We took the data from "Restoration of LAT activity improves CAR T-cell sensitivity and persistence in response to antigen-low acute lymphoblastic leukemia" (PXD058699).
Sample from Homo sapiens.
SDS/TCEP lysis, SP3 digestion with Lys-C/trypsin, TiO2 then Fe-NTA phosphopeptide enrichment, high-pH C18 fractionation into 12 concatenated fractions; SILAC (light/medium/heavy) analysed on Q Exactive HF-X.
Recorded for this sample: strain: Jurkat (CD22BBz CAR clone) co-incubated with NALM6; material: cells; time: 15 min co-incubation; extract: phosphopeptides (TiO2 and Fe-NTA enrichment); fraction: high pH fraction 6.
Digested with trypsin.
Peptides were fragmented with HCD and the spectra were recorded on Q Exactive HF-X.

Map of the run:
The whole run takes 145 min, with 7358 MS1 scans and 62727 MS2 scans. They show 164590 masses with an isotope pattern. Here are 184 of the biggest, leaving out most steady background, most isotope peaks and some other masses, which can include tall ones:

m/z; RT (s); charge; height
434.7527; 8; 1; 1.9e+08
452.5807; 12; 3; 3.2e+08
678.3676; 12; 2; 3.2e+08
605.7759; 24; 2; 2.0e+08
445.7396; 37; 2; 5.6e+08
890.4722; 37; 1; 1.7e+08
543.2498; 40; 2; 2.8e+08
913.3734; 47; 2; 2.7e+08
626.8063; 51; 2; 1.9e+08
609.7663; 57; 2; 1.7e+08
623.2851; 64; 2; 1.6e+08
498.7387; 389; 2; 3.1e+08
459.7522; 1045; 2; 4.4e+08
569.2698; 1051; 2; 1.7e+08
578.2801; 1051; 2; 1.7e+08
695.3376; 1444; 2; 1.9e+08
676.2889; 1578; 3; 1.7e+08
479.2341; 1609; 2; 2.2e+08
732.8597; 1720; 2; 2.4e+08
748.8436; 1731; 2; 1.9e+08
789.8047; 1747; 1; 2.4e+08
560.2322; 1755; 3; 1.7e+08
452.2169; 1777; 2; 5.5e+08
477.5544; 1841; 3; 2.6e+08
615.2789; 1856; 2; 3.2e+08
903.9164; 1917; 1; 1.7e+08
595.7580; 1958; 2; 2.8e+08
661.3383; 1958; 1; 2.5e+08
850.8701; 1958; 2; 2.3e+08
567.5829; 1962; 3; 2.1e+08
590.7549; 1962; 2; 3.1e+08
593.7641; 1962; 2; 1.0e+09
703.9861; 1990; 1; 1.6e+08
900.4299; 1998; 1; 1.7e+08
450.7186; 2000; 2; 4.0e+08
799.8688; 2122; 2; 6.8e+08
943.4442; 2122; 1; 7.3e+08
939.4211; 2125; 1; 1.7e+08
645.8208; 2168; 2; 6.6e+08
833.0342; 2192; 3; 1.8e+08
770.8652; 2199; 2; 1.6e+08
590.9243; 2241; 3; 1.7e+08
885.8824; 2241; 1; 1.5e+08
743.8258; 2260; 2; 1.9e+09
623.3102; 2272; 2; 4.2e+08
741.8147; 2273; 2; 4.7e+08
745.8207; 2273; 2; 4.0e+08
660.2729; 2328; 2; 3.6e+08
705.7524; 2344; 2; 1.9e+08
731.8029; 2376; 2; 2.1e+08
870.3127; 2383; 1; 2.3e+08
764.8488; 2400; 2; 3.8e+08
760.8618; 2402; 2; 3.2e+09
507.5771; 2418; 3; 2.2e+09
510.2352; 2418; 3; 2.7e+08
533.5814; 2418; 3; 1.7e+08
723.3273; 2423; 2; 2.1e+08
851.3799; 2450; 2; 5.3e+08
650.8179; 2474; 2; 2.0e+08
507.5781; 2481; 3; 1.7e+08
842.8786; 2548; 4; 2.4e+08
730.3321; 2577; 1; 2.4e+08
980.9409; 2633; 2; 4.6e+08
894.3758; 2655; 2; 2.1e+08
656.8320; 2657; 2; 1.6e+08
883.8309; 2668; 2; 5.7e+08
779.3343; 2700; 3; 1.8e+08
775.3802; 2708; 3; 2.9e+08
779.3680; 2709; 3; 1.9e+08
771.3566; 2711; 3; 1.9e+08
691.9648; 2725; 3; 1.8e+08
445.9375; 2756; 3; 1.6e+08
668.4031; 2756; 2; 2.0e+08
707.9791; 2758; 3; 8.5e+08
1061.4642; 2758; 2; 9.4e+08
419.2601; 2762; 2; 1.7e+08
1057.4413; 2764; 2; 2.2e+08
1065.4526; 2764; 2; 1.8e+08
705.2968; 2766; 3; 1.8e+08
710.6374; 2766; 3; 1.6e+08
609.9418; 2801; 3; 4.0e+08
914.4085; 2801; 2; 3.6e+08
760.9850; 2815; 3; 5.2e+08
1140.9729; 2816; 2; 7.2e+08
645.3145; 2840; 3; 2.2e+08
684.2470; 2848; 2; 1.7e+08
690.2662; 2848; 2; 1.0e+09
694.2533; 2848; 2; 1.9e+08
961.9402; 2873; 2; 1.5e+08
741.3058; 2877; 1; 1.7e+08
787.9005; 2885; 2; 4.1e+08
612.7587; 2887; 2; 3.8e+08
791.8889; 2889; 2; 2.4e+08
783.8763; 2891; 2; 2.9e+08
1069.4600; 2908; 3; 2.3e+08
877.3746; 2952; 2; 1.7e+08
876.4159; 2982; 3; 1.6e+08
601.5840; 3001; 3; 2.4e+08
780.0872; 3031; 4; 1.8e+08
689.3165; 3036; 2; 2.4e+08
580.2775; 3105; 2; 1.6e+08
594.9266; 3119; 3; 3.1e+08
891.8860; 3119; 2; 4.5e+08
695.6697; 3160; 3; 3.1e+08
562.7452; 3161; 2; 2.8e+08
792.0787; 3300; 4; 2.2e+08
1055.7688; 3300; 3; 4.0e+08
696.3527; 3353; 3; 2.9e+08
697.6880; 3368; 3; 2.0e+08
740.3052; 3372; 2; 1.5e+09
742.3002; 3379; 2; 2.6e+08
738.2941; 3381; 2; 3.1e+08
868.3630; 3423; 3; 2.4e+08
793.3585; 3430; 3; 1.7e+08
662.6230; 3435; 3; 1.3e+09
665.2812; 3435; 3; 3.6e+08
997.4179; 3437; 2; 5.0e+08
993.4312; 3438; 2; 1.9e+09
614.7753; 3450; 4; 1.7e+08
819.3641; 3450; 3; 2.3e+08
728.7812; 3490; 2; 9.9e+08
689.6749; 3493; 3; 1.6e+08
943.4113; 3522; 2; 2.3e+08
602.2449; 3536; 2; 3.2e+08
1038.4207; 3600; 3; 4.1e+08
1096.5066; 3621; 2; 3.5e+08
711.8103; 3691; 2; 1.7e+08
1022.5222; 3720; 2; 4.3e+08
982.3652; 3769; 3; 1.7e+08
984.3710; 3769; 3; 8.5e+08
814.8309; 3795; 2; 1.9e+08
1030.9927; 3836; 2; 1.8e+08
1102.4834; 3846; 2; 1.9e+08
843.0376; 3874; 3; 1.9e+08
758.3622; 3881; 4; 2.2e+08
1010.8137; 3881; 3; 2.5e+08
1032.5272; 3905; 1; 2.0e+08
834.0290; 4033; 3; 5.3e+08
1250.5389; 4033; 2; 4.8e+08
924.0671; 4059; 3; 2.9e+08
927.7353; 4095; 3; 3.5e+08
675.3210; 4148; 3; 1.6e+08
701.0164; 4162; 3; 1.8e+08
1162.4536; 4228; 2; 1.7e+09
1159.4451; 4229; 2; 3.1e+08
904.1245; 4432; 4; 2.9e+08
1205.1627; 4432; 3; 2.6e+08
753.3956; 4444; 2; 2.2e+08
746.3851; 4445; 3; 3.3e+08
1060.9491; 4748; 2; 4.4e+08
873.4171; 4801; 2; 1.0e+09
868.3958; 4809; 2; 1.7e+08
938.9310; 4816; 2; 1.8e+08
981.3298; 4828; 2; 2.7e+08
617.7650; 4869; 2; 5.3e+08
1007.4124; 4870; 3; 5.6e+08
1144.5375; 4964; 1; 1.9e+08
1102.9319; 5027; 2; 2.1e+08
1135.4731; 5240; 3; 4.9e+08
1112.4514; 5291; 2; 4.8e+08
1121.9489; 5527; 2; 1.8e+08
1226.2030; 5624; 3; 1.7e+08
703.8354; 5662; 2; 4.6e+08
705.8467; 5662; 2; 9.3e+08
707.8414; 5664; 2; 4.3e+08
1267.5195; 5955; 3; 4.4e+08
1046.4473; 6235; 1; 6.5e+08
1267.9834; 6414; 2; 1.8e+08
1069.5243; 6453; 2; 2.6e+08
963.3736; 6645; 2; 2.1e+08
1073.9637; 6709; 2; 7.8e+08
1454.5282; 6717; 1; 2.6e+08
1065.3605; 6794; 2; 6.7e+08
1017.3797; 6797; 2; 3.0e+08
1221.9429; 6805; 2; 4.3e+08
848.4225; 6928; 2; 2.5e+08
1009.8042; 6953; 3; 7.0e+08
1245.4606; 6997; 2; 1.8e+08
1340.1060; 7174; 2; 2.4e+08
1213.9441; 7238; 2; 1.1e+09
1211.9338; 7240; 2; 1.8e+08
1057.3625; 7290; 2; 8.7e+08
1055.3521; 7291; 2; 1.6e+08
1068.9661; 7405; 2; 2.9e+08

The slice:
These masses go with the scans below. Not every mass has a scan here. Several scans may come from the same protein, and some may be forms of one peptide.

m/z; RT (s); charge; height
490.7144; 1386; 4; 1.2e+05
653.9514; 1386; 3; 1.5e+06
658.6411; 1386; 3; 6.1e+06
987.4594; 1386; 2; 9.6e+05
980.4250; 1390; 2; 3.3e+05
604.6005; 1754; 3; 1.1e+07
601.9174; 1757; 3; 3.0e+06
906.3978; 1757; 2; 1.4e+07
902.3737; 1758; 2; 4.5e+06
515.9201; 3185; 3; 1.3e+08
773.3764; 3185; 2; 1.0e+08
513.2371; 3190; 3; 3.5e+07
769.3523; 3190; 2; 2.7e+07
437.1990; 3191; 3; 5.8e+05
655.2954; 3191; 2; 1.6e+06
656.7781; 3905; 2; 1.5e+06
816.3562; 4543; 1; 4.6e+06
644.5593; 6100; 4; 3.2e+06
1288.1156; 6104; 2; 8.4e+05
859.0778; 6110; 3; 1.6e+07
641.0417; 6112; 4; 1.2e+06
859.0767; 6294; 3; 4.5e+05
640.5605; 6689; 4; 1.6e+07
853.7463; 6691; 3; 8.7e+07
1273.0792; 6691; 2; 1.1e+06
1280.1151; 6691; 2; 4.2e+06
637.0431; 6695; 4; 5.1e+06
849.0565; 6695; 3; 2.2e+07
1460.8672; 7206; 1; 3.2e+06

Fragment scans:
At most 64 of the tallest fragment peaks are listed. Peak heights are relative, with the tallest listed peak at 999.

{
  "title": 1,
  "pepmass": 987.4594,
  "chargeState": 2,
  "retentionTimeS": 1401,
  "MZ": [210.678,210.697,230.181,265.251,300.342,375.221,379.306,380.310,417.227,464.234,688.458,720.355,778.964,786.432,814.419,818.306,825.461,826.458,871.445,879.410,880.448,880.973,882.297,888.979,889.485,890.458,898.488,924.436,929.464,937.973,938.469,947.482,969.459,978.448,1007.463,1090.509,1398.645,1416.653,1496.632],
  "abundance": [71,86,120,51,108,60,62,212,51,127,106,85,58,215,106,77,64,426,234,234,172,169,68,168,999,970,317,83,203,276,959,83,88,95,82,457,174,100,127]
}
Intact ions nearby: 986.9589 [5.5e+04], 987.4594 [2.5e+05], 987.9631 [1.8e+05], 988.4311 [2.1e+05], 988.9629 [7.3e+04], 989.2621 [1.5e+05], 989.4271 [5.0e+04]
Candidate: R(+6.02)WDQTADQT(+79.97)PGAT(+79.97)PK(+4.03)K(+4.03)
Match probability: 90%
Assigned peaks: 380.31 y3, 464.23 b3, 688.46 y7-98, 786.43 y7, 879.41 b7, 938.47 p-98^2+, 978.45 p-18^2+, 1007.46 b8, 1090.51 b9-98, 1496.63 b13-98

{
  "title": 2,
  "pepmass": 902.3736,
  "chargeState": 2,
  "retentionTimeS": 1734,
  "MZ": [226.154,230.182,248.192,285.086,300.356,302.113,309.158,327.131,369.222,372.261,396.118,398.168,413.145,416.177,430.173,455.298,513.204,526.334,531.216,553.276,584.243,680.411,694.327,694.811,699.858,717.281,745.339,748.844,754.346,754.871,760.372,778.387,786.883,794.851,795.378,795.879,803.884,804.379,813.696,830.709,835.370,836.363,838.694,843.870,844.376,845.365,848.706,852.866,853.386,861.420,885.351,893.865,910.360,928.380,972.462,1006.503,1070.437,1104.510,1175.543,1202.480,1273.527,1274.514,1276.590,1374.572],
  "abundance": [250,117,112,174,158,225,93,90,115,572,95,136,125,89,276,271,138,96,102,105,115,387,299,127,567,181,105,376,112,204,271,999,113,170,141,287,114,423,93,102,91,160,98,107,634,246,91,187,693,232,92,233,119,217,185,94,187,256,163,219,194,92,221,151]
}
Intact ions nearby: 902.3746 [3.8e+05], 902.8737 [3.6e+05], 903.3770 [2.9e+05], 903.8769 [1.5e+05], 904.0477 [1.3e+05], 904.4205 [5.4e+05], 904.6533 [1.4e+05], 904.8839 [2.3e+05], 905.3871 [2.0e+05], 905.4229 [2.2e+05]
Candidate: WDQTADQT(+79.97)PGAT(+79.97)PKK
Match probability: 99%
Assigned peaks: 226.15 int PK, 302.11 b2, 372.26 y3, 413.15 b3-17, 416.18 int DQTA, 430.17 b3, 455.30 y4-98, 513.20 b4-18, 526.33 y5-98, 531.22 b4, 553.28 y4, 584.24 b5-18, 680.41 y7-98, 717.28 b6, 760.37 y7-18, 778.39 y7, 853.39 p-98^2+, 861.42 y8-98, 893.87 p-17^2+, 928.38 b8-98, 1070.44 y9-17, 1104.51 y10-98, 1175.54 y11-98, 1202.48 y10, 1273.53 y11, 1276.59 y12-98, 1374.57 y12

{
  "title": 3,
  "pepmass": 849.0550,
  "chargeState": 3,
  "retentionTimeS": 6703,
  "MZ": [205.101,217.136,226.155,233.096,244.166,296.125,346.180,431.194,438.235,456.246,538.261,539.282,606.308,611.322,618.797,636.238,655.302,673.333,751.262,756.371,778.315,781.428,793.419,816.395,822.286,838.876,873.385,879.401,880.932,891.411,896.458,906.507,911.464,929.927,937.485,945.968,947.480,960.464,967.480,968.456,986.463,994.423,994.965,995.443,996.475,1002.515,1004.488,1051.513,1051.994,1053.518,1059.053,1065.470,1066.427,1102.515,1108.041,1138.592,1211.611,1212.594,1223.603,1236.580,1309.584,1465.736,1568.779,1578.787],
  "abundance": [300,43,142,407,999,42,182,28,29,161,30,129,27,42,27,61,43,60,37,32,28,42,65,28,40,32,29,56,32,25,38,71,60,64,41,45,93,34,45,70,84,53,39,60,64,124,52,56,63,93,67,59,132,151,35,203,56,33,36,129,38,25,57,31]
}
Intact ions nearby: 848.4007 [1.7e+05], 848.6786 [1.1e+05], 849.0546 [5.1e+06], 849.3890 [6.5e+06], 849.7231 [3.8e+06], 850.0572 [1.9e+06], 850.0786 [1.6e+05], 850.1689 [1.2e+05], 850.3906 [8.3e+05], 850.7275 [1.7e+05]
Candidate: TMIIS(+79.97)PERLDPFADGGKT(+79.97)PDPK
Match probability: 99%
Assigned peaks: 205.10 a2, 226.16 y2-18, 233.10 b2, 244.17 y2, 346.18 b3, 431.19 y8-18^2+, 438.24 y4-18, 456.25 y4, 539.28 y5-98, 606.31 y12-98^2+, 611.32 int PERLD, 618.80 b10^2+, 655.30 y12^2+, 781.43 y8-98, 816.40 p-98^3+, 838.88 y15-17^2+, 879.40 y8, 896.46 y9-98, 911.46 y17-98^2+, 960.46 y17^2+, 967.48 y10-98, 994.42 y9, 994.97 y18-98^2+, 996.48 b18-98^2+, 1051.51 y19-98^2+, 1065.47 y10, 1102.52 b20-98^2+, 1108.04 y20-98^2+, 1138.59 b10-98, 1211.61 y12-98, 1236.58 b10, 1309.58 y12, 1568.78 b14-98

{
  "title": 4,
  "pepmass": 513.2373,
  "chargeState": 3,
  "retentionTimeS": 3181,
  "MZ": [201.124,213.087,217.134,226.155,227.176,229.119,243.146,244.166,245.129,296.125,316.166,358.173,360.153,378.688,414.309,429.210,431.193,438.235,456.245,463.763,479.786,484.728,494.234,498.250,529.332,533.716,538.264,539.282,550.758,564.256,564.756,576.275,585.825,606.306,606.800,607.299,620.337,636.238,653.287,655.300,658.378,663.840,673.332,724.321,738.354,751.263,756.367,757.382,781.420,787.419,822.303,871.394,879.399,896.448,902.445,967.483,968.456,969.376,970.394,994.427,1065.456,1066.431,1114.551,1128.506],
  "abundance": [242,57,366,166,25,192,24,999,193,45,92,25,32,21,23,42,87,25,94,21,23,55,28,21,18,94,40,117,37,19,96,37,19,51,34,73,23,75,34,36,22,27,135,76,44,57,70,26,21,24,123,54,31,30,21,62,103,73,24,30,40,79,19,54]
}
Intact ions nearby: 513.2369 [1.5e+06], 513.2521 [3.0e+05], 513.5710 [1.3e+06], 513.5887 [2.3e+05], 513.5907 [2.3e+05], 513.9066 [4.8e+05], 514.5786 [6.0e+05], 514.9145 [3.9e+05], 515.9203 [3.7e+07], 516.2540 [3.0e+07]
Compared with scan 3, this peptide measures about 1007.45 Da lighter. Recurring here: that scan's y2, y4, y8, y9, y10 and y12^2+.
Candidate: LDPFADGGKT(+79.97)PDPK
Match probability: 99%
Assigned peaks: 201.12 a2, 213.09 int DP, 217.13 int PF-28, 226.16 y2-18, 229.12 b2, 243.15 int GGK, 244.17 y2, 245.13 int PF, 316.17 int PFA, 358.17 int DGGK, 360.15 int DPF, 431.19 y8-18^2+, 438.24 y4-18, 456.25 y4, 539.28 y5-98, 606.31 y12-98^2+, 655.30 y12^2+, 781.42 y8-98, 879.40 y8, 896.45 y9-98, 967.48 y10-98, 994.43 y9, 1065.46 y10, 1114.55 y11-98

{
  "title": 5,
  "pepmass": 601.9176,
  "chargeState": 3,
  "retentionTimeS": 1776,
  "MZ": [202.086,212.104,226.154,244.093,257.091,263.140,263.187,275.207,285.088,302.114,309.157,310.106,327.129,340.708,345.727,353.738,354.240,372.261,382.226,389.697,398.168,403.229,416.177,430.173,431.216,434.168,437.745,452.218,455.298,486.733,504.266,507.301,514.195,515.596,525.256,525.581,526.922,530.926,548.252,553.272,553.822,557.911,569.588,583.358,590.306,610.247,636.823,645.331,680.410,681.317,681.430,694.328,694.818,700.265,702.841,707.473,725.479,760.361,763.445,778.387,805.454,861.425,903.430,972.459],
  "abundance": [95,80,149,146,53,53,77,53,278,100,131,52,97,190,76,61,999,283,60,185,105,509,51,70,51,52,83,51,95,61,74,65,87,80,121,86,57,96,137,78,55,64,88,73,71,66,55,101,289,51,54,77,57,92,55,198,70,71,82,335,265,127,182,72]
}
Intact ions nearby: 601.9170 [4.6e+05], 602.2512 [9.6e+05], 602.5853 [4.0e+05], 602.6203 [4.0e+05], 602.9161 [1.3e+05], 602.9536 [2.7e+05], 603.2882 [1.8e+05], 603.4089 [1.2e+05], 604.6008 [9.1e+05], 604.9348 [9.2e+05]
Same neutral mass as scan 2, in a different charge state. Recurring here: scan 2's b2, b3, y3, y4 and y7.
Candidate: WDQTADQT(+79.97)PGAT(+79.97)PKK
Match probability: 99%
Assigned peaks: 275.21 y2, 302.11 b2, 340.71 y7-98^2+, 372.26 y3, 389.70 y7^2+, 416.18 int DQTA, 430.17 b3, 431.22 y8-98^2+, 455.30 y4-98, 514.20 b4-17, 553.27 y4, 583.36 y6-98, 680.41 y7-98, 700.27 b6-17, 778.39 y7, 861.43 y8-98

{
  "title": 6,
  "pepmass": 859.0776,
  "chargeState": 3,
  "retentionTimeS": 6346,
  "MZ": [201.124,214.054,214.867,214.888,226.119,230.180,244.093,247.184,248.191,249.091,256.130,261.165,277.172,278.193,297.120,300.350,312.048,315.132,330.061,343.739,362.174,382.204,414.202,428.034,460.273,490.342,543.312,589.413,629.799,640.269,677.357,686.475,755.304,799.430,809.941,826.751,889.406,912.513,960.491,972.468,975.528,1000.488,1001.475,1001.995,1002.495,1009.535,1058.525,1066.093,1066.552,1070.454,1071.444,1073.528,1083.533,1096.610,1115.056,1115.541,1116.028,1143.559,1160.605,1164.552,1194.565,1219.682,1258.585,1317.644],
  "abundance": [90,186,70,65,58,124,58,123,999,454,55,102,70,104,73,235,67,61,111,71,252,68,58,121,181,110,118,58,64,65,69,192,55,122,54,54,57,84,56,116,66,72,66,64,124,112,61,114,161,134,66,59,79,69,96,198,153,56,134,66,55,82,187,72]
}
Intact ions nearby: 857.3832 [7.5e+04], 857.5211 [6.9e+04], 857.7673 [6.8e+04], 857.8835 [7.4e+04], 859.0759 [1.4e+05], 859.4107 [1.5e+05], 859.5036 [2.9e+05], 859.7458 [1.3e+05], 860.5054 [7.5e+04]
Candidate: TM(+15.99)IIS(+79.97)PER(+6.02)LDPFADGGK(+4.03)T(+79.97)PDPK(+4.03)
Match probability: 90%
Assigned peaks: 230.18 y2-18, 244.09 int ADG, 248.19 y2, 249.09 b2, 362.17 b3, 460.27 y4, 543.31 y5-98, 629.80 b10^2+, 975.53 y10-98, 1002.00 y18-98^2+, 1002.50 y18-98^2+ isotope, 1058.53 y19-98^2+, 1073.53 y10, 1115.54 b20-98^2+, 1143.56 b9, 1160.61 b10-98, 1258.59 b10, 1317.64 y12

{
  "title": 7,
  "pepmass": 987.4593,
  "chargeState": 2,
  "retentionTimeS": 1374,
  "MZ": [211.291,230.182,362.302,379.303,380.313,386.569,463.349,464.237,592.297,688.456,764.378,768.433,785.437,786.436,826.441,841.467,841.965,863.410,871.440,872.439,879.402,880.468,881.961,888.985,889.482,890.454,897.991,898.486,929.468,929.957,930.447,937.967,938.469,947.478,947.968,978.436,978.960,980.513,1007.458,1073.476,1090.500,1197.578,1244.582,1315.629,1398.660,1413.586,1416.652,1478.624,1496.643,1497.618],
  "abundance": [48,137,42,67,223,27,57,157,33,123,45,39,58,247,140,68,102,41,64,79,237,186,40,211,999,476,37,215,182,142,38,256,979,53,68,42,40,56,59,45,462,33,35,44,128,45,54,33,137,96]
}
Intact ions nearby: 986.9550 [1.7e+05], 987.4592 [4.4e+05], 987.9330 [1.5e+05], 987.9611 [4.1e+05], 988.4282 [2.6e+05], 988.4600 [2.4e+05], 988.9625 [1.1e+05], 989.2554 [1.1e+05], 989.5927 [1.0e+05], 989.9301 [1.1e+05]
Same precursor as scan 1 and at about the same time. Shared peaks include that scan's b3, b7, b8, y3 and y7.
Candidate: R(+6.02)WDQTADQT(+79.97)PGAT(+79.97)PK(+4.03)K(+4.03)
Match probability: 99%
Assigned peaks: 230.18 int PK(+4.03), 362.30 y3-18, 380.31 y3, 463.35 y4-98, 464.24 b3, 592.30 b4, 688.46 y7-98, 764.38 b6, 768.43 y7-18, 786.44 y7, 863.41 b15-98^2+, 879.40 b7, 938.47 p-98^2+, 978.44 p-18^2+, 978.96 p-17^2+, 1007.46 b8, 1090.50 b9-98, 1244.58 b11-98, 1315.63 b12-98, 1413.59 b12, 1496.64 b13-98

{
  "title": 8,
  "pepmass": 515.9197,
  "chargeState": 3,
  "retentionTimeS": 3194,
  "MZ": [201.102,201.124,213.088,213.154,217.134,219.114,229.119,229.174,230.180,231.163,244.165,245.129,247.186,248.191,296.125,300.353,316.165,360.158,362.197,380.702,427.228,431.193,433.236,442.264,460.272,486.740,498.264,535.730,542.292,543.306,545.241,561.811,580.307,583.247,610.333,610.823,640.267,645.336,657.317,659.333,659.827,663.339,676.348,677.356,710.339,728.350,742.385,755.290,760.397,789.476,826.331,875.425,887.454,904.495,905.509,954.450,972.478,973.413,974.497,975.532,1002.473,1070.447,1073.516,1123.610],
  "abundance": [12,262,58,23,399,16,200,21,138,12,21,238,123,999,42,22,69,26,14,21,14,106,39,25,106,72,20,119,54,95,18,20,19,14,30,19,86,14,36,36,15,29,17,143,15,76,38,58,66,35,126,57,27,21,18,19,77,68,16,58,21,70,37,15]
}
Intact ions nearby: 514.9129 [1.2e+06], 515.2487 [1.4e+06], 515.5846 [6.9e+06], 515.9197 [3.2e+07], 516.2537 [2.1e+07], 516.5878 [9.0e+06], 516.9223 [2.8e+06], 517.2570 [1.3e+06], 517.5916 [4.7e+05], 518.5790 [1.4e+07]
Relative to scan 4, this peptide measures about 8.05 Da heavier. The peaks in common include scan 4's b2. Moved by the same mass: scan 4's y8 to 887.45, y9 to 1002.47, y10 to 1073.52.
Candidate: LDPFADGGK(+4.03)T(+79.97)PDPK(+4.03)
Match probability: 99%
Assigned peaks: 201.12 a2, 213.09 int DP, 217.13 int PF-28, 219.11 int FA, 229.12 b2, 230.18 y2-18, 231.16 y2-17, 245.13 int PF, 248.19 y2, 316.17 int PFA, 360.16 int DPF, 362.20 int DGGK(+4.03), 431.19 int DPFA, 442.26 y4-18, 460.27 y4, 543.31 y5-98, 545.24 int PFADGG, 561.81 y11-98^2+, 610.33 y12-98^2+, 789.48 y8-98, 887.45 y8, 904.50 y9-98, 975.53 y10-98, 1002.47 y9, 1073.52 y10

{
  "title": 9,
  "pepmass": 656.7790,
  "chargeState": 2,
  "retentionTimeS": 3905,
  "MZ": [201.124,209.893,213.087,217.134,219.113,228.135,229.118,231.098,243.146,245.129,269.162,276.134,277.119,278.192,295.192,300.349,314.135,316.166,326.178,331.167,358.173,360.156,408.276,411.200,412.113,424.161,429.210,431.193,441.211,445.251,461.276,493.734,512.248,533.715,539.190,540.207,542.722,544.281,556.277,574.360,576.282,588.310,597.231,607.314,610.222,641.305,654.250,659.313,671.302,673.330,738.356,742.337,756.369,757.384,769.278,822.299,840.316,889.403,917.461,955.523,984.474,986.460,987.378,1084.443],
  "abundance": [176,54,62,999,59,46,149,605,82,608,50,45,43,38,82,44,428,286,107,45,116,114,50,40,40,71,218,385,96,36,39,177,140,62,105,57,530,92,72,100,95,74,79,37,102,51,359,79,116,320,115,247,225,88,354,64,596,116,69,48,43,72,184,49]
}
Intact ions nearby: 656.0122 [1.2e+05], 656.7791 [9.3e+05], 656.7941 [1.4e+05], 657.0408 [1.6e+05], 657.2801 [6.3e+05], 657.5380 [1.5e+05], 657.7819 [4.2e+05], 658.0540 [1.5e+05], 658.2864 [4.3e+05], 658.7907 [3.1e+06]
Compared with scan 4, the neutral mass is about 225.15 Da lighter. Shared peaks include that scan's b2. Moved by the same mass, divided by the ion's charge: scan 4's y4 to 231.10 (y2 here), y8 to 654.25 (y6 here), y9 to 769.28 (y7 here), y10 to 840.32 (y8 here), y12^2+ to 542.72 (y10^2+ here).
Candidate: LDPFADGGKT(+79.97)PD
Match probability: 99%
Assigned peaks: 201.12 a2, 213.09 y2-18, 217.13 int PF-28, 219.11 int FA, 229.12 b2, 231.10 y2, 243.15 int GGK, 245.13 int PF, 314.14 y3-98, 316.17 int PFA, 358.17 int DGGK, 360.16 int DPF, 412.11 y3, 424.16 int GGKT(+79.97), 431.19 int DPFA, 493.73 y10-98^2+, 533.72 y10-18^2+, 540.21 y4, 542.72 y10^2+, 544.28 b5, 556.28 y6-98, 597.23 y5, 654.25 y6, 659.31 b6, 671.30 y7-98, 742.34 y8-98, 769.28 y7, 822.30 y8-18, 840.32 y8, 889.40 y9-98, 984.47 b10-98, 986.46 y10-98, 987.38 y9, 1084.44 y10

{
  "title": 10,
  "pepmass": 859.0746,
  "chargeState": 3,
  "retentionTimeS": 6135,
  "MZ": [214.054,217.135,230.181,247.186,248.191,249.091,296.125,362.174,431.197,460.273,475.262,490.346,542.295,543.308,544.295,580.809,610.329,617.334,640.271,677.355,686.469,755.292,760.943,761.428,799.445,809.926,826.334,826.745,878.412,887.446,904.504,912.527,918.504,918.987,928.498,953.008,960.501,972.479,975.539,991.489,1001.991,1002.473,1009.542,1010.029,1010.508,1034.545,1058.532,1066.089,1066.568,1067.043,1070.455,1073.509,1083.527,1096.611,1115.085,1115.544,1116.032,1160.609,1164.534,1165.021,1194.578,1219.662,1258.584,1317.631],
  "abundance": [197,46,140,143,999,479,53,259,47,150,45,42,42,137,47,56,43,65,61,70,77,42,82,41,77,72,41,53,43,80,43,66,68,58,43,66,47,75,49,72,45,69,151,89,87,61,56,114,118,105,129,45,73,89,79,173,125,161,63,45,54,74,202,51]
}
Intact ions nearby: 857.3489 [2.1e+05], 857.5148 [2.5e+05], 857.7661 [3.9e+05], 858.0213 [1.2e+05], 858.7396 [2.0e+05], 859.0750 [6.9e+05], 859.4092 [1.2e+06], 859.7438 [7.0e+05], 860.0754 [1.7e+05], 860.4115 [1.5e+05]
The same precursor as scan 6, but 4 min earlier. The peaks in common include scan 6's b2, b3, b10, y2, y4, y10 and y12.
Candidate: TM(+15.99)IIS(+79.97)PER(+6.02)LDPFADGGK(+4.03)T(+79.97)PDPK(+4.03)
Match probability: 99%
Assigned peaks: 230.18 y2-18, 248.19 y2, 249.09 b2, 362.17 b3, 460.27 y4, 475.26 b4, 543.31 y5-98, 580.81 b10-98^2+, 610.33 y12-98^2+, 617.33 int PER(+6.02)LD, 887.45 y8, 904.50 y9-98, 918.50 y17-98^2+, 918.99 b17-98^2+, 975.54 y10-98, 1001.99 y18-98^2+, 1002.47 y9, 1058.53 y19-98^2+, 1073.51 y10, 1115.09 y20-98^2+, 1160.61 b10-98, 1219.66 y12-98, 1258.58 b10, 1317.63 y12

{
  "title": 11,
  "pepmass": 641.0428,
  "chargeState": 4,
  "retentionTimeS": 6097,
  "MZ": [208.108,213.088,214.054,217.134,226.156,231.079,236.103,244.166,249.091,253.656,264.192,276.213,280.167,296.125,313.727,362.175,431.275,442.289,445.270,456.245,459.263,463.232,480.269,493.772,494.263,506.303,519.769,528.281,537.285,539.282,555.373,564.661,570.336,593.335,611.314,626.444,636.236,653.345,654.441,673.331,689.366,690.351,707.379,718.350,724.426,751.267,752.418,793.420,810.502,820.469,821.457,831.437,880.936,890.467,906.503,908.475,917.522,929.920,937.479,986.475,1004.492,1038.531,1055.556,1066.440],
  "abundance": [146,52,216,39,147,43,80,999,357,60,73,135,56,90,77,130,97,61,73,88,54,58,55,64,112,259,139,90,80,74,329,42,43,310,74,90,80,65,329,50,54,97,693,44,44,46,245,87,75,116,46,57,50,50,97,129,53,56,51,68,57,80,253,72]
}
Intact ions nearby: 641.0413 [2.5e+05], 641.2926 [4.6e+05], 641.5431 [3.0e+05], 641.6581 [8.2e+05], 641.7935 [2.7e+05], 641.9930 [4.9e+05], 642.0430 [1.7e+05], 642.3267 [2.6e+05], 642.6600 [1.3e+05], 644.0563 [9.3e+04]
Against scan 3, the neutral mass is about 16.00 Da heavier. The peaks in common include that scan's y2 and y4. Shifted by that mass: that scan's b2 to 249.09, b3 to 362.18.
Candidate: TM(+15.99)IIS(+79.97)PERLDPFADGGKT(+79.97)PDPK
Match probability: 60%
Could also be: something else - 40%
Assigned peaks: 226.16 y2-18, 231.08 b2-18, 244.17 y2, 249.09 b2, 362.18 b3, 456.25 y4, 539.28 y5-98, 611.31 int PERLD

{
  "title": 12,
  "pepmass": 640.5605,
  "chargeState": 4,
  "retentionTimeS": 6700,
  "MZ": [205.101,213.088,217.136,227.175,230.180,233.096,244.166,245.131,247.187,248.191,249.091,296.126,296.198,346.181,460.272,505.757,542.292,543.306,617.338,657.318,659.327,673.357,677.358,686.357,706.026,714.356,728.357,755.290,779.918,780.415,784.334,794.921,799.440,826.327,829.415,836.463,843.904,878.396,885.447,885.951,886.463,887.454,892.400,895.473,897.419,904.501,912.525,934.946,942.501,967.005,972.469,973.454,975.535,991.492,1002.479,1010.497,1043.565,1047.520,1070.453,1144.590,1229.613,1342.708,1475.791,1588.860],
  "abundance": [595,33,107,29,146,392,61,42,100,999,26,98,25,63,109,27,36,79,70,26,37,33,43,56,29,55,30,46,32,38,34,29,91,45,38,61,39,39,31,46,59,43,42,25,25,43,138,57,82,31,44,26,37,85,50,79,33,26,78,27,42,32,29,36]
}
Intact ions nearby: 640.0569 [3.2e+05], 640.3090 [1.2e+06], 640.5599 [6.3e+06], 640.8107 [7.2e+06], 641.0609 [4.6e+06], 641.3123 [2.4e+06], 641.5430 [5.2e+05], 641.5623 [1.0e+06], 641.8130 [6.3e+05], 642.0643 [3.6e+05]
Against scan 10, this peptide measures about 15.99 Da lighter. Recurring here: that scan's y2, y4, y8 and y9. Moved by the same mass: that scan's b2 to 233.10, b3 to 346.18.
Candidate: TMIIS(+79.97)PER(+6.02)LDPFADGGK(+4.03)T(+79.97)PDPK(+4.03)
Match probability: 90%
Assigned peaks: 205.10 a2, 213.09 int DP, 217.14 int MI-28, 227.18 int II, 230.18 y2-18, 233.10 b2, 245.13 int MI, 248.19 y2, 346.18 b3, 460.27 y4, 543.31 y5-98, 617.34 int PER(+6.02)LD, 659.33 y12^2+, 887.45 y8, 904.50 y9-98, 975.54 y10-98, 1002.48 y9

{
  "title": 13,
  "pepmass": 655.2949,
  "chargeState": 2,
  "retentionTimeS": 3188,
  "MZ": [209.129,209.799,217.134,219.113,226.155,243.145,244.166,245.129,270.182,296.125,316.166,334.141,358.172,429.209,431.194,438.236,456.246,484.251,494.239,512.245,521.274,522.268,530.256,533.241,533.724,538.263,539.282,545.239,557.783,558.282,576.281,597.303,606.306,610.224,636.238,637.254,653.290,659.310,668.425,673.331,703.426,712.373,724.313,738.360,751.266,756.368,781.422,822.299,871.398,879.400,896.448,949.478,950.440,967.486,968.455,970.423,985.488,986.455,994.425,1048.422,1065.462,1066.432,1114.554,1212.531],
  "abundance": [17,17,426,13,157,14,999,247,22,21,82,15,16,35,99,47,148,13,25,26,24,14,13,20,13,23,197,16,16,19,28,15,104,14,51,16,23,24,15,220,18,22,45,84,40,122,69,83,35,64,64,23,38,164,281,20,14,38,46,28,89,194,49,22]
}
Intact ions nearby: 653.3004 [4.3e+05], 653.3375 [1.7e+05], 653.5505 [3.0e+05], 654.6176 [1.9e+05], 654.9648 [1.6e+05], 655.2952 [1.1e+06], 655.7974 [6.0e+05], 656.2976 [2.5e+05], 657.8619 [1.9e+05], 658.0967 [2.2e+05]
Relative to scan 4, this peptide measures about 228.11 Da lighter. The two peak together, so the shorter may have broken off the longer in the ion source. Shared peaks include that scan's y2, y4, y8, y9 and y10.
Candidate: PFADGGKT(+79.97)PDPK
Match probability: 99%
Assigned peaks: 217.13 a2, 219.11 int FA, 226.16 y2-18, 243.15 int GGK, 244.17 y2, 245.13 b2, 316.17 b3, 334.14 int FAD, 358.17 int DGGK, 431.19 b4, 438.24 y4-18, 456.25 y4, 484.25 y10-98^2+, 539.28 y5-98, 545.24 b6, 557.78 y11-98^2+, 558.28 y11-98^2+ isotope, 606.31 p-98^2+, 673.33 b7, 756.37 b8-98, 781.42 y8-98, 879.40 y8, 896.45 y9-98, 967.49 y10-98, 968.46 b10-98, 994.43 y9, 1048.42 b10-18, 1065.46 y10, 1066.43 b10, 1114.55 y11-98, 1212.53 y11

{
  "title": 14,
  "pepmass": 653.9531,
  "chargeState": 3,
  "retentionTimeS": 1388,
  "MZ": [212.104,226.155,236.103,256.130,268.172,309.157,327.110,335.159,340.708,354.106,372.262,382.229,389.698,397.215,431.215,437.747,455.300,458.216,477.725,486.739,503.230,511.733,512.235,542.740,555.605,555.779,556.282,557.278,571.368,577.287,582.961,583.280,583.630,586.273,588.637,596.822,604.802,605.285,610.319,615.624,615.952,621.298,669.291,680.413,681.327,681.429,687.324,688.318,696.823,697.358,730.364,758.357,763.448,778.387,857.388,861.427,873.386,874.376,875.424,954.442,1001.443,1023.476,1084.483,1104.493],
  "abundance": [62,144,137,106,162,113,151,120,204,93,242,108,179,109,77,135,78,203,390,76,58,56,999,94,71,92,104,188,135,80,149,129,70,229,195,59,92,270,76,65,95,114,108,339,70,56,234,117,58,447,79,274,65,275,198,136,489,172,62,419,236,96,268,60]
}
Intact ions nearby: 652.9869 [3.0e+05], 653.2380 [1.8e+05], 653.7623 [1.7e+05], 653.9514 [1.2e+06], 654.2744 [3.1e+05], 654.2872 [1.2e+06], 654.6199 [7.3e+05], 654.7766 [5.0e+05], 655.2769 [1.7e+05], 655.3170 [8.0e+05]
Against scan 2, the neutral mass is about 156.10 Da heavier. Shared peaks include that scan's y3 and y7. Shifted by that mass: that scan's b2 to 458.22 (b3 here), b3 to 586.27 (b4 here), b4 to 687.32 (b5 here), b6 to 873.39 (b7 here).
Candidate: RWDQTADQT(+79.97)PGAT(+79.97)PKK
Match probability: 99%
Assigned peaks: 335.16 b5-18^2+, 340.71 y7-98^2+, 372.26 y3, 389.70 y7^2+, 431.22 y8-98^2+, 455.30 y4-98, 458.22 b3, 542.74 b9-98^2+, 586.27 b4, 621.30 p-98^3+, 680.41 y7-98, 681.33 y6, 687.32 b5, 730.36 a6, 758.36 b6, 778.39 y7, 861.43 y8-98, 873.39 b7, 1001.44 b8, 1084.48 b9-98

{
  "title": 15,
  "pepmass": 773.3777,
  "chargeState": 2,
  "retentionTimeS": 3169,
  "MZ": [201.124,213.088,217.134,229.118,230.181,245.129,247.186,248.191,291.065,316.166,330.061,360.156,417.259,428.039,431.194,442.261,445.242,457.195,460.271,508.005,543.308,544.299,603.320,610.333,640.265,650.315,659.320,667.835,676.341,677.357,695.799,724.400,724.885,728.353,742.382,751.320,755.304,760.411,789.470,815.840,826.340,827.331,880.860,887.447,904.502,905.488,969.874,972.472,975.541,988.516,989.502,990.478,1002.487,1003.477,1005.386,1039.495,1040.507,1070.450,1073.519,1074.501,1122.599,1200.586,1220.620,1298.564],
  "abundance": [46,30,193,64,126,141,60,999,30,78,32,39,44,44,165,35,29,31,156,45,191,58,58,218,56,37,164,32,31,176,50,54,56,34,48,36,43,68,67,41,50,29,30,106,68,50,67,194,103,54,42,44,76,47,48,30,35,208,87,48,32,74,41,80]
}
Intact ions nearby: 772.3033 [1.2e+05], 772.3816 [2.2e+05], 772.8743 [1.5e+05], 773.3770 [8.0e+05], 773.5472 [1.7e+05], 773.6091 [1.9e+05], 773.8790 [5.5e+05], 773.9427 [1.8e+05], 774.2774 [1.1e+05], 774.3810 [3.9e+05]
Same neutral mass as scan 8, at another charge and at about the same time. Recurring here: scan 8's b2, y2, y4, y8, y9 and y10.
Candidate: LDPFADGGK(+4.03)T(+79.97)PDPK(+4.03)
Match probability: 99%
Assigned peaks: 201.12 a2, 213.09 int DP, 217.13 int PF-28, 229.12 b2, 230.18 y2-18, 245.13 int PF, 248.19 y2, 316.17 int PFA, 360.16 int DPF, 431.19 int DPFA, 442.26 y4-18, 460.27 y4, 543.31 y5-98, 610.33 y12-98^2+, 650.32 y12-18^2+, 659.32 y12^2+, 789.47 y8-98, 887.45 y8, 904.50 y9-98, 975.54 y10-98, 988.52 b10-98, 1002.49 y9, 1073.52 y10, 1122.60 y11-98, 1200.59 b12-98, 1298.56 b12

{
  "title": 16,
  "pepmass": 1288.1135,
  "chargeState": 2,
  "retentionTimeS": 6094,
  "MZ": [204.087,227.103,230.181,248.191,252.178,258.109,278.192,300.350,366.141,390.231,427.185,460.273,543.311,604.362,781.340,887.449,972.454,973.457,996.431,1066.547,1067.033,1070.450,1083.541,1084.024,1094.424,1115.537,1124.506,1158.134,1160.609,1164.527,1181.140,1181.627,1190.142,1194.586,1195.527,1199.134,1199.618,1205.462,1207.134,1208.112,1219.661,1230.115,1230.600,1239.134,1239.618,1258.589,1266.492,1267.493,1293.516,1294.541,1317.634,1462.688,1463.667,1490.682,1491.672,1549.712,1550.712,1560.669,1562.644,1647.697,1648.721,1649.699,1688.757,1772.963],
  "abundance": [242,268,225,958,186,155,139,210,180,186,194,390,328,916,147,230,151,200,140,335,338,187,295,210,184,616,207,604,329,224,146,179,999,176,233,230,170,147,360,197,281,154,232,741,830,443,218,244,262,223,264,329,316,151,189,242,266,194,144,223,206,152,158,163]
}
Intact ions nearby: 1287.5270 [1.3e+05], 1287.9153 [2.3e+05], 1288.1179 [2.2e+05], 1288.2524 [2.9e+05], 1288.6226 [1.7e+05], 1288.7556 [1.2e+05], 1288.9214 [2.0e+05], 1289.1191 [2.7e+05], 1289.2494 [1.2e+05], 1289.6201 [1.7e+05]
The same neutral mass as scan 6, in a different charge state, but 4 min earlier. A modification may sit on another residue here, which would move the fragments between the two sites. Recurring here: that scan's b10, y2, y4 and y12.
Candidate: T(+79.97)M(+15.99)IISPER(+6.02)LDPFADGGK(+4.03)T(+79.97)PDPK(+4.03)
Match probability: 55%
Could also be: something else - 45%
Assigned peaks: 230.18 y2-18, 248.19 y2, 460.27 y4, 543.31 y5-98, 887.45 y8, 1115.54 b20-98^2+, 1160.61 b10-98, 1164.53 b20^2+, 1194.59 b10-64, 1219.66 y12-98, 1239.13 p-98^2+, 1258.59 b10, 1317.63 y12, 1688.76 b14

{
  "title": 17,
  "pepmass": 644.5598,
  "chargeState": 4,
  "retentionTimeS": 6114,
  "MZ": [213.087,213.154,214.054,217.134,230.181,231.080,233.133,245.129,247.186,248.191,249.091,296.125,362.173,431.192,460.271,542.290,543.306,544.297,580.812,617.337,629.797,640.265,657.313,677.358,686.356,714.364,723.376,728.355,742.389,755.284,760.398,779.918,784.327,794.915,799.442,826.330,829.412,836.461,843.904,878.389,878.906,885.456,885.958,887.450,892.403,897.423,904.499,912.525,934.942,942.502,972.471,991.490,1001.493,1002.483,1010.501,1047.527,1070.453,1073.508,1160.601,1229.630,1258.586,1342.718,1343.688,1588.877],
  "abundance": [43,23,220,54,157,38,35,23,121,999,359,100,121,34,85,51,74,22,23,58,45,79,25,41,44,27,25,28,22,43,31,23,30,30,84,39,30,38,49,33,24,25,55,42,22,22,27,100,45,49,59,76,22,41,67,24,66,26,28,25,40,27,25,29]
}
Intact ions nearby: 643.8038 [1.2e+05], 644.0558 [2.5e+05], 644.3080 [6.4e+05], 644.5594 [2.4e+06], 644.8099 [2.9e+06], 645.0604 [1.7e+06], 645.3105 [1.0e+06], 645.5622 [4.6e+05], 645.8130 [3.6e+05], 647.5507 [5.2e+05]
Same neutral mass as scan 6, at another charge, but 4 min earlier. Recurring here: that scan's b2, b3, b10, b10^2+, y2, y4 and y10.
Candidate: TM(+15.99)IIS(+79.97)PER(+6.02)LDPFADGGK(+4.03)T(+79.97)PDPK(+4.03)
Match probability: 90%
Assigned peaks: 213.09 int DP, 217.13 int PF-28, 230.18 y2-18, 231.08 b2-18, 245.13 int PF, 248.19 y2, 249.09 b2, 362.17 b3, 431.19 int DPFA, 460.27 y4, 543.31 y5-98, 580.81 b10-98^2+, 617.34 int PER(+6.02)LD, 629.80 b10^2+, 887.45 y8, 904.50 y9-98, 1002.48 y9, 1073.51 y10, 1160.60 b10-98, 1258.59 b10

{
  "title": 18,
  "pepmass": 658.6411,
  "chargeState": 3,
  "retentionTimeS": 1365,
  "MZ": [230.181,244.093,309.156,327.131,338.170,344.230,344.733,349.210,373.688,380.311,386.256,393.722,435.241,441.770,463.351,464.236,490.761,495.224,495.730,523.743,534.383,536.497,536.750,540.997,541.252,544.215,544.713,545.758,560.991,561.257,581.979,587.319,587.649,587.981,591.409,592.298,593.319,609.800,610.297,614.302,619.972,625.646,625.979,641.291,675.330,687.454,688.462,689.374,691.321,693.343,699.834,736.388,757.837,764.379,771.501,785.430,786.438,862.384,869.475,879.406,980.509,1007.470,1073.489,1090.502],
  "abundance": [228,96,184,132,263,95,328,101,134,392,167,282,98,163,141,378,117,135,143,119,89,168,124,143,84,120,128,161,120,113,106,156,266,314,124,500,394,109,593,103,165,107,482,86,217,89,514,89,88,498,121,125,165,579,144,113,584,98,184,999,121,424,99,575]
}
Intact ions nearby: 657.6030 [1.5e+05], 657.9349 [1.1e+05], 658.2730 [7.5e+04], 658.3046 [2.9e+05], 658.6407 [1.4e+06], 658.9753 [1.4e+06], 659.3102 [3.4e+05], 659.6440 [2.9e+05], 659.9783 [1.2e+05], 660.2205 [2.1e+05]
The same neutral mass as scan 7, in a different charge state and at about the same time. Recurring here: scan 7's b3, b4, b6, b7, b8, y3 and y7.
Candidate: R(+6.02)WDQTADQT(+79.97)PGAT(+79.97)PK(+4.03)K(+4.03)
Match probability: 99%
Assigned peaks: 230.18 int PK(+4.03), 244.09 int DQ, 338.17 b5-18^2+, 344.73 y7-98^2+, 349.21 b2, 373.69 b6-18^2+, 380.31 y3, 393.72 y7^2+, 435.24 y8-98^2+, 463.35 y4-98, 464.24 b3, 534.38 y5-98, 545.76 b9-98^2+, 591.41 y6-98, 592.30 b4, 625.98 p-98^3+, 641.29 y11^2+, 675.33 b5-18, 688.46 y7-98, 693.34 b5, 736.39 a6, 764.38 b6, 786.44 y7, 862.38 b7-17, 869.48 y8-98, 879.41 b7, 1007.47 b8, 1090.50 b9-98

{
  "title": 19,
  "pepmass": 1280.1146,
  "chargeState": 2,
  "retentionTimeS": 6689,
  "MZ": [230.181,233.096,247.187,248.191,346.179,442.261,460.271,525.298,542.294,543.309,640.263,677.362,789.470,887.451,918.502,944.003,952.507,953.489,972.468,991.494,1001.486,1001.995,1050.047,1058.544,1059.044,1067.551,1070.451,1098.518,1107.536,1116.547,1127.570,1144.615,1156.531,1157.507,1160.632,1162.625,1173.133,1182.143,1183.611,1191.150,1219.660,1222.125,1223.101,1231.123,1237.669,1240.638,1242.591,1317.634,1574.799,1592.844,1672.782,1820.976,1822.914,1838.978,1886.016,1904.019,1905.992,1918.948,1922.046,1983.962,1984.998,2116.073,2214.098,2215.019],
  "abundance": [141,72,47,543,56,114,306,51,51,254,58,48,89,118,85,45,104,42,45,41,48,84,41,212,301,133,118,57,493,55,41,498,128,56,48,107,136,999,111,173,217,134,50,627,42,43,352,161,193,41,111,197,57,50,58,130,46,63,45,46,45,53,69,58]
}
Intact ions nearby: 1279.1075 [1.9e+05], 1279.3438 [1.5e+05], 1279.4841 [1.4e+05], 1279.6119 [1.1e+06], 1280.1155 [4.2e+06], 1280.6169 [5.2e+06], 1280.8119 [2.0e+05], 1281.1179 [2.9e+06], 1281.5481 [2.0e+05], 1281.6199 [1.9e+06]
Same neutral mass as scan 12, in a different charge state and at about the same time. The peaks in common include that scan's b2, b3, y2, y4 and y8.
Candidate: TMIIS(+79.97)PER(+6.02)LDPFADGGK(+4.03)T(+79.97)PDPK(+4.03)
Match probability: 90%
Assigned peaks: 230.18 y2-18, 233.10 b2, 248.19 y2, 346.18 b3, 442.26 y4-18, 460.27 y4, 543.31 y5-98, 789.47 y8-98, 887.45 y8, 918.50 y17-98^2+, 1001.49 b18-98^2+, 1002.00 y18-98^2+, 1058.54 y19-98^2+, 1059.04 y19-98^2+ isotope, 1098.52 y19-18^2+, 1107.54 y19^2+, 1127.57 b9, 1144.62 b10-98, 1156.53 b20^2+, 1219.66 y12-98, 1231.12 p-98^2+, 1242.59 b10, 1317.63 y12, 1574.80 b14-98, 1672.78 b14, 1820.98 b17-98, 1918.95 b17, 2116.07 y19-98

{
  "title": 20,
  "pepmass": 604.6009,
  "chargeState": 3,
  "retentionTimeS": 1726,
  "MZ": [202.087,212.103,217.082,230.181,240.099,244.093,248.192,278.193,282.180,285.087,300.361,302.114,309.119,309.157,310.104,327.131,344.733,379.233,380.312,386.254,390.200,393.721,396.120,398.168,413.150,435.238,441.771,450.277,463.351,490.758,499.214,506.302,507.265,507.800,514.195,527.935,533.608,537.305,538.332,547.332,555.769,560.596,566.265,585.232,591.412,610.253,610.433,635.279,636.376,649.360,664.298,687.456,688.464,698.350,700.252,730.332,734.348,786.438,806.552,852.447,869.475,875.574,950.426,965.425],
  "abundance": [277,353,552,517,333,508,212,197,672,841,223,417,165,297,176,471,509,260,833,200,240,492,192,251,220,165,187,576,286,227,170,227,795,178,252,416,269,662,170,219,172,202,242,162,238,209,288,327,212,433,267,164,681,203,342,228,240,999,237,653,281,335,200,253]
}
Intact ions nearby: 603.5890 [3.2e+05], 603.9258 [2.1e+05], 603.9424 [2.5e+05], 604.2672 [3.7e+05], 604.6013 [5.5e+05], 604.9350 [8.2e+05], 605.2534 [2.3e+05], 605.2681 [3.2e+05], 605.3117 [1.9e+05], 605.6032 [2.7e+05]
Compared with scan 2, the neutral mass is about 8.05 Da heavier. Recurring here: scan 2's b2. Moved by the same mass: that scan's y3 to 380.31, y7 to 786.44.
Candidate: WDQTADQT(+79.97)PGAT(+79.97)PK(+4.03)K(+4.03)
Match probability: 90%
Assigned peaks: 302.11 b2, 344.73 y7-98^2+, 380.31 y3, 393.72 y7^2+, 413.15 b3-17, 435.24 y8-98^2+, 463.35 y4-98, 514.20 b4-17, 585.23 b5-17, 591.41 y6-98, 688.46 y7-98, 700.25 b6-17, 786.44 y7, 869.48 y8-98, 950.43 y8-17

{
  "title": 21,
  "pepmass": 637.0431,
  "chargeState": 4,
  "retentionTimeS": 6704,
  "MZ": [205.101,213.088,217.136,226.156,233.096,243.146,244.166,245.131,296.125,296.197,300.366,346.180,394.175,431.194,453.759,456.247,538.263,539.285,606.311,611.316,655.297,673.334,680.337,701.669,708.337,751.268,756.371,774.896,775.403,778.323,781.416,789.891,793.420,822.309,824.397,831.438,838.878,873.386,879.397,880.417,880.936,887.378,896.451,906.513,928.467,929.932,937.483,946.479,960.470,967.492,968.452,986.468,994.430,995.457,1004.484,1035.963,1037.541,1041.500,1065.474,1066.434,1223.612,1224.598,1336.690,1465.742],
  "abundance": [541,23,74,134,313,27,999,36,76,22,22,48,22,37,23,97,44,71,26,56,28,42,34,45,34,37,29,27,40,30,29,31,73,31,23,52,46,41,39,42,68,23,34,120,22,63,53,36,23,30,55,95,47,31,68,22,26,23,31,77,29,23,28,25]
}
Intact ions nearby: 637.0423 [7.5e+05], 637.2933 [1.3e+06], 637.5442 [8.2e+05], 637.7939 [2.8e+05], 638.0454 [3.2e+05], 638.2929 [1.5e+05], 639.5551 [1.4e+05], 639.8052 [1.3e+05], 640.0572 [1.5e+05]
Same neutral mass as scan 3, in a different charge state and at about the same time. Recurring here: that scan's b2, b3, y2, y4, y8, y9, y10 and y12^2+.
Candidate: TMIIS(+79.97)PERLDPFADGGKT(+79.97)PDPK
Match probability: 90%
Assigned peaks: 205.10 a2, 213.09 int DP, 217.14 int MI-28, 226.16 y2-18, 233.10 b2, 243.15 int GGK, 244.17 y2, 245.13 int MI, 346.18 b3, 394.18 int IIS(+79.97), 431.19 y8-18^2+, 456.25 y4, 539.29 y5-98, 606.31 y12-98^2+, 611.32 int PERLD, 655.30 y12^2+, 781.42 y8-98, 879.40 y8, 896.45 y9-98, 967.49 y10-98, 994.43 y9, 1065.47 y10

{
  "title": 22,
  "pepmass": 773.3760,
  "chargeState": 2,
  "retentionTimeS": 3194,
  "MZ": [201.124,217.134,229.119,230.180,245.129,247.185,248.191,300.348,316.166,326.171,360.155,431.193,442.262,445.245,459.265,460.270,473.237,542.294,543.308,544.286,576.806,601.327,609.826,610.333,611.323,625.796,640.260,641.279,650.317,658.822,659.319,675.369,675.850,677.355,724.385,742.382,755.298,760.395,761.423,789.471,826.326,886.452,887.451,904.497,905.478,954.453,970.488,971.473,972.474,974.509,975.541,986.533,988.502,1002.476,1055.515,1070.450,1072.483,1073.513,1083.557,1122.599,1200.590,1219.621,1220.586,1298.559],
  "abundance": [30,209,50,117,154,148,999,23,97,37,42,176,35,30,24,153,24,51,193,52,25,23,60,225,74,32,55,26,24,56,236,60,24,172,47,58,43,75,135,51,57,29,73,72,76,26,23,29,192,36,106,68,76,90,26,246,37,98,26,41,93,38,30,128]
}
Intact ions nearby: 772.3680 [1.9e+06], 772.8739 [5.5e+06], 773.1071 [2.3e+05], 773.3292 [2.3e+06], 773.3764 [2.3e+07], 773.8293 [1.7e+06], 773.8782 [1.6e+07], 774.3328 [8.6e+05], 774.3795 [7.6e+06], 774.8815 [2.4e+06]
Same neutral mass as scan 8, in a different charge state and at about the same time. Shared peaks include scan 8's b2, y2, y4, y8, y9 and y10.
Candidate: LDPFADGGK(+4.03)T(+79.97)PDPK(+4.03)
Match probability: 99%
Assigned peaks: 201.12 a2, 217.13 int PF-28, 229.12 b2, 230.18 y2-18, 245.13 int PF, 248.19 y2, 316.17 int PFA, 326.17 b3, 360.16 int DPF, 431.19 int DPFA, 442.26 y4-18, 445.25 a4, 460.27 y4, 473.24 b4, 543.31 y5-98, 610.33 y12-98^2+, 641.28 y5, 650.32 y12-18^2+, 659.32 y12^2+, 724.39 p-98^2+, 789.47 y8-98, 887.45 y8, 904.50 y9-98, 905.48 b9, 975.54 y10-98, 988.50 b10-98, 1002.48 y9, 1055.52 y10-18, 1073.51 y10, 1122.60 y11-98, 1200.59 b12-98, 1220.59 y11, 1298.56 b12

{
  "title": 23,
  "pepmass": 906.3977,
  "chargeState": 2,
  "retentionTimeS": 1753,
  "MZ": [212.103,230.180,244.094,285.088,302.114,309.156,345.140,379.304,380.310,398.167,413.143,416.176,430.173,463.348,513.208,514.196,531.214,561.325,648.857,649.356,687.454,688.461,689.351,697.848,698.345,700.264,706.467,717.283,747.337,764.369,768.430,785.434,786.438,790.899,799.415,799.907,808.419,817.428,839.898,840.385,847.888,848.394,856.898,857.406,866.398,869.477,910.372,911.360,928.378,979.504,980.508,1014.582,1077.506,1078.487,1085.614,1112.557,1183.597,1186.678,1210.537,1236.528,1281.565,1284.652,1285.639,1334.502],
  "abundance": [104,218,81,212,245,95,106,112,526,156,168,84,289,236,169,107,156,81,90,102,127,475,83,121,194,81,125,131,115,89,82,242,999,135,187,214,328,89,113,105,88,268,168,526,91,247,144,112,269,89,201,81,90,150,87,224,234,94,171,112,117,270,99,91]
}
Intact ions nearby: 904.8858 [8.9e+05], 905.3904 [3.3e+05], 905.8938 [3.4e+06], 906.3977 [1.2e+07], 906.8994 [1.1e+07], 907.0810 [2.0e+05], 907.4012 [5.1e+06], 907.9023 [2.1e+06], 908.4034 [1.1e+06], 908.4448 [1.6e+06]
The same neutral mass as scan 20, at another charge and at about the same time. Shared peaks include that scan's b2, y3 and y7.
Candidate: WDQTADQT(+79.97)PGAT(+79.97)PK(+4.03)K(+4.03)
Match probability: 99%
Assigned peaks: 230.18 int PK(+4.03), 244.09 int DQ, 302.11 b2, 345.14 int DQT, 380.31 y3, 413.14 b3-17, 416.18 int DQTA, 430.17 b3, 463.35 y4-98, 513.21 b4-18, 514.20 b4-17, 531.21 b4, 561.33 y4, 688.46 y7-98, 700.26 b6-17, 717.28 b6, 747.34 y13-17^2+, 764.37 y14-98^2+, 768.43 y7-18, 786.44 y7, 857.41 p-98^2+, 869.48 y8-98, 928.38 b8-98, 1077.51 y9-18, 1078.49 y9-17, 1112.56 y10-98, 1183.60 y11-98, 1210.54 y10, 1281.57 y11, 1284.65 y12-98, 1334.50 b12-98

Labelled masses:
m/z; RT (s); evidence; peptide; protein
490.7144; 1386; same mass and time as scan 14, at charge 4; RWDQTADQT(+79.97)PGAT(+79.97)PKK; SF3B1
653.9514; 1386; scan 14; RWDQTADQT(+79.97)PGAT(+79.97)PKK; SF3B1
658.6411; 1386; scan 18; R(+6.02)WDQTADQT(+79.97)PGAT(+79.97)PK(+4.03)K(+4.03); SF3B1
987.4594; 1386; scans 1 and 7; R(+6.02)WDQTADQT(+79.97)PGAT(+79.97)PK(+4.03)K(+4.03); SF3B1
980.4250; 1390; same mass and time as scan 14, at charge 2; RWDQTADQT(+79.97)PGAT(+79.97)PKK; SF3B1
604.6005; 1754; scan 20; WDQTADQT(+79.97)PGAT(+79.97)PK(+4.03)K(+4.03); SF3B1
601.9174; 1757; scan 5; WDQTADQT(+79.97)PGAT(+79.97)PKK; SF3B1
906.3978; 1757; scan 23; WDQTADQT(+79.97)PGAT(+79.97)PK(+4.03)K(+4.03); SF3B1
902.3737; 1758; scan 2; WDQTADQT(+79.97)PGAT(+79.97)PKK; SF3B1
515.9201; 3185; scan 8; LDPFADGGK(+4.03)T(+79.97)PDPK(+4.03); SF3B1
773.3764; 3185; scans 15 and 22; LDPFADGGK(+4.03)T(+79.97)PDPK(+4.03); SF3B1
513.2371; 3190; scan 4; LDPFADGGKT(+79.97)PDPK; SF3B1
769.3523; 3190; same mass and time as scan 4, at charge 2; LDPFADGGKT(+79.97)PDPK; SF3B1
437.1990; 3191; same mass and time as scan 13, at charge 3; PFADGGKT(+79.97)PDPK; SF3B1
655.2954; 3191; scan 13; PFADGGKT(+79.97)PDPK; SF3B1
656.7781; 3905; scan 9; LDPFADGGKT(+79.97)PD; SF3B1
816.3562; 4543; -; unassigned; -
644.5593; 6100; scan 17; TM(+15.99)IIS(+79.97)PER(+6.02)LDPFADGGK(+4.03)T(+79.97)PDPK(+4.03); SF3B1
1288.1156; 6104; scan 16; T(+79.97)M(+15.99)IISPER(+6.02)LDPFADGGK(+4.03)T(+79.97)PDPK(+4.03) (uncertain); SF3B1, if the peptide is right
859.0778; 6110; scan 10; TM(+15.99)IIS(+79.97)PER(+6.02)LDPFADGGK(+4.03)T(+79.97)PDPK(+4.03); SF3B1
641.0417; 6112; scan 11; TM(+15.99)IIS(+79.97)PERLDPFADGGKT(+79.97)PDPK (uncertain); SF3B1, if the peptide is right
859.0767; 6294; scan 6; TM(+15.99)IIS(+79.97)PER(+6.02)LDPFADGGK(+4.03)T(+79.97)PDPK(+4.03); SF3B1
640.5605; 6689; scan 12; TMIIS(+79.97)PER(+6.02)LDPFADGGK(+4.03)T(+79.97)PDPK(+4.03); SF3B1
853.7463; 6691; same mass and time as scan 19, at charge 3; TMIIS(+79.97)PER(+6.02)LDPFADGGK(+4.03)T(+79.97)PDPK(+4.03); SF3B1
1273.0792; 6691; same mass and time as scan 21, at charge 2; TMIIS(+79.97)PERLDPFADGGKT(+79.97)PDPK; SF3B1
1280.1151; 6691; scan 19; TMIIS(+79.97)PER(+6.02)LDPFADGGK(+4.03)T(+79.97)PDPK(+4.03); SF3B1
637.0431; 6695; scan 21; TMIIS(+79.97)PERLDPFADGGKT(+79.97)PDPK; SF3B1
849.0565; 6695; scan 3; TMIIS(+79.97)PERLDPFADGGKT(+79.97)PDPK; SF3B1
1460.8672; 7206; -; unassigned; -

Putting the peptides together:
- Scans 1, 2, 3, 4, 5, 6, 7, 8, 9, 10, 12, 13, 14, 15, 17, 18, 19, 20, 21, 22 and 23: 6 peptides of Splicing factor 3B subunit 1 (SF3B1, O75533). These scans cover residues 125-146 and 199-214 of its 1304 residues. Scans 11 and 16 may belong here too.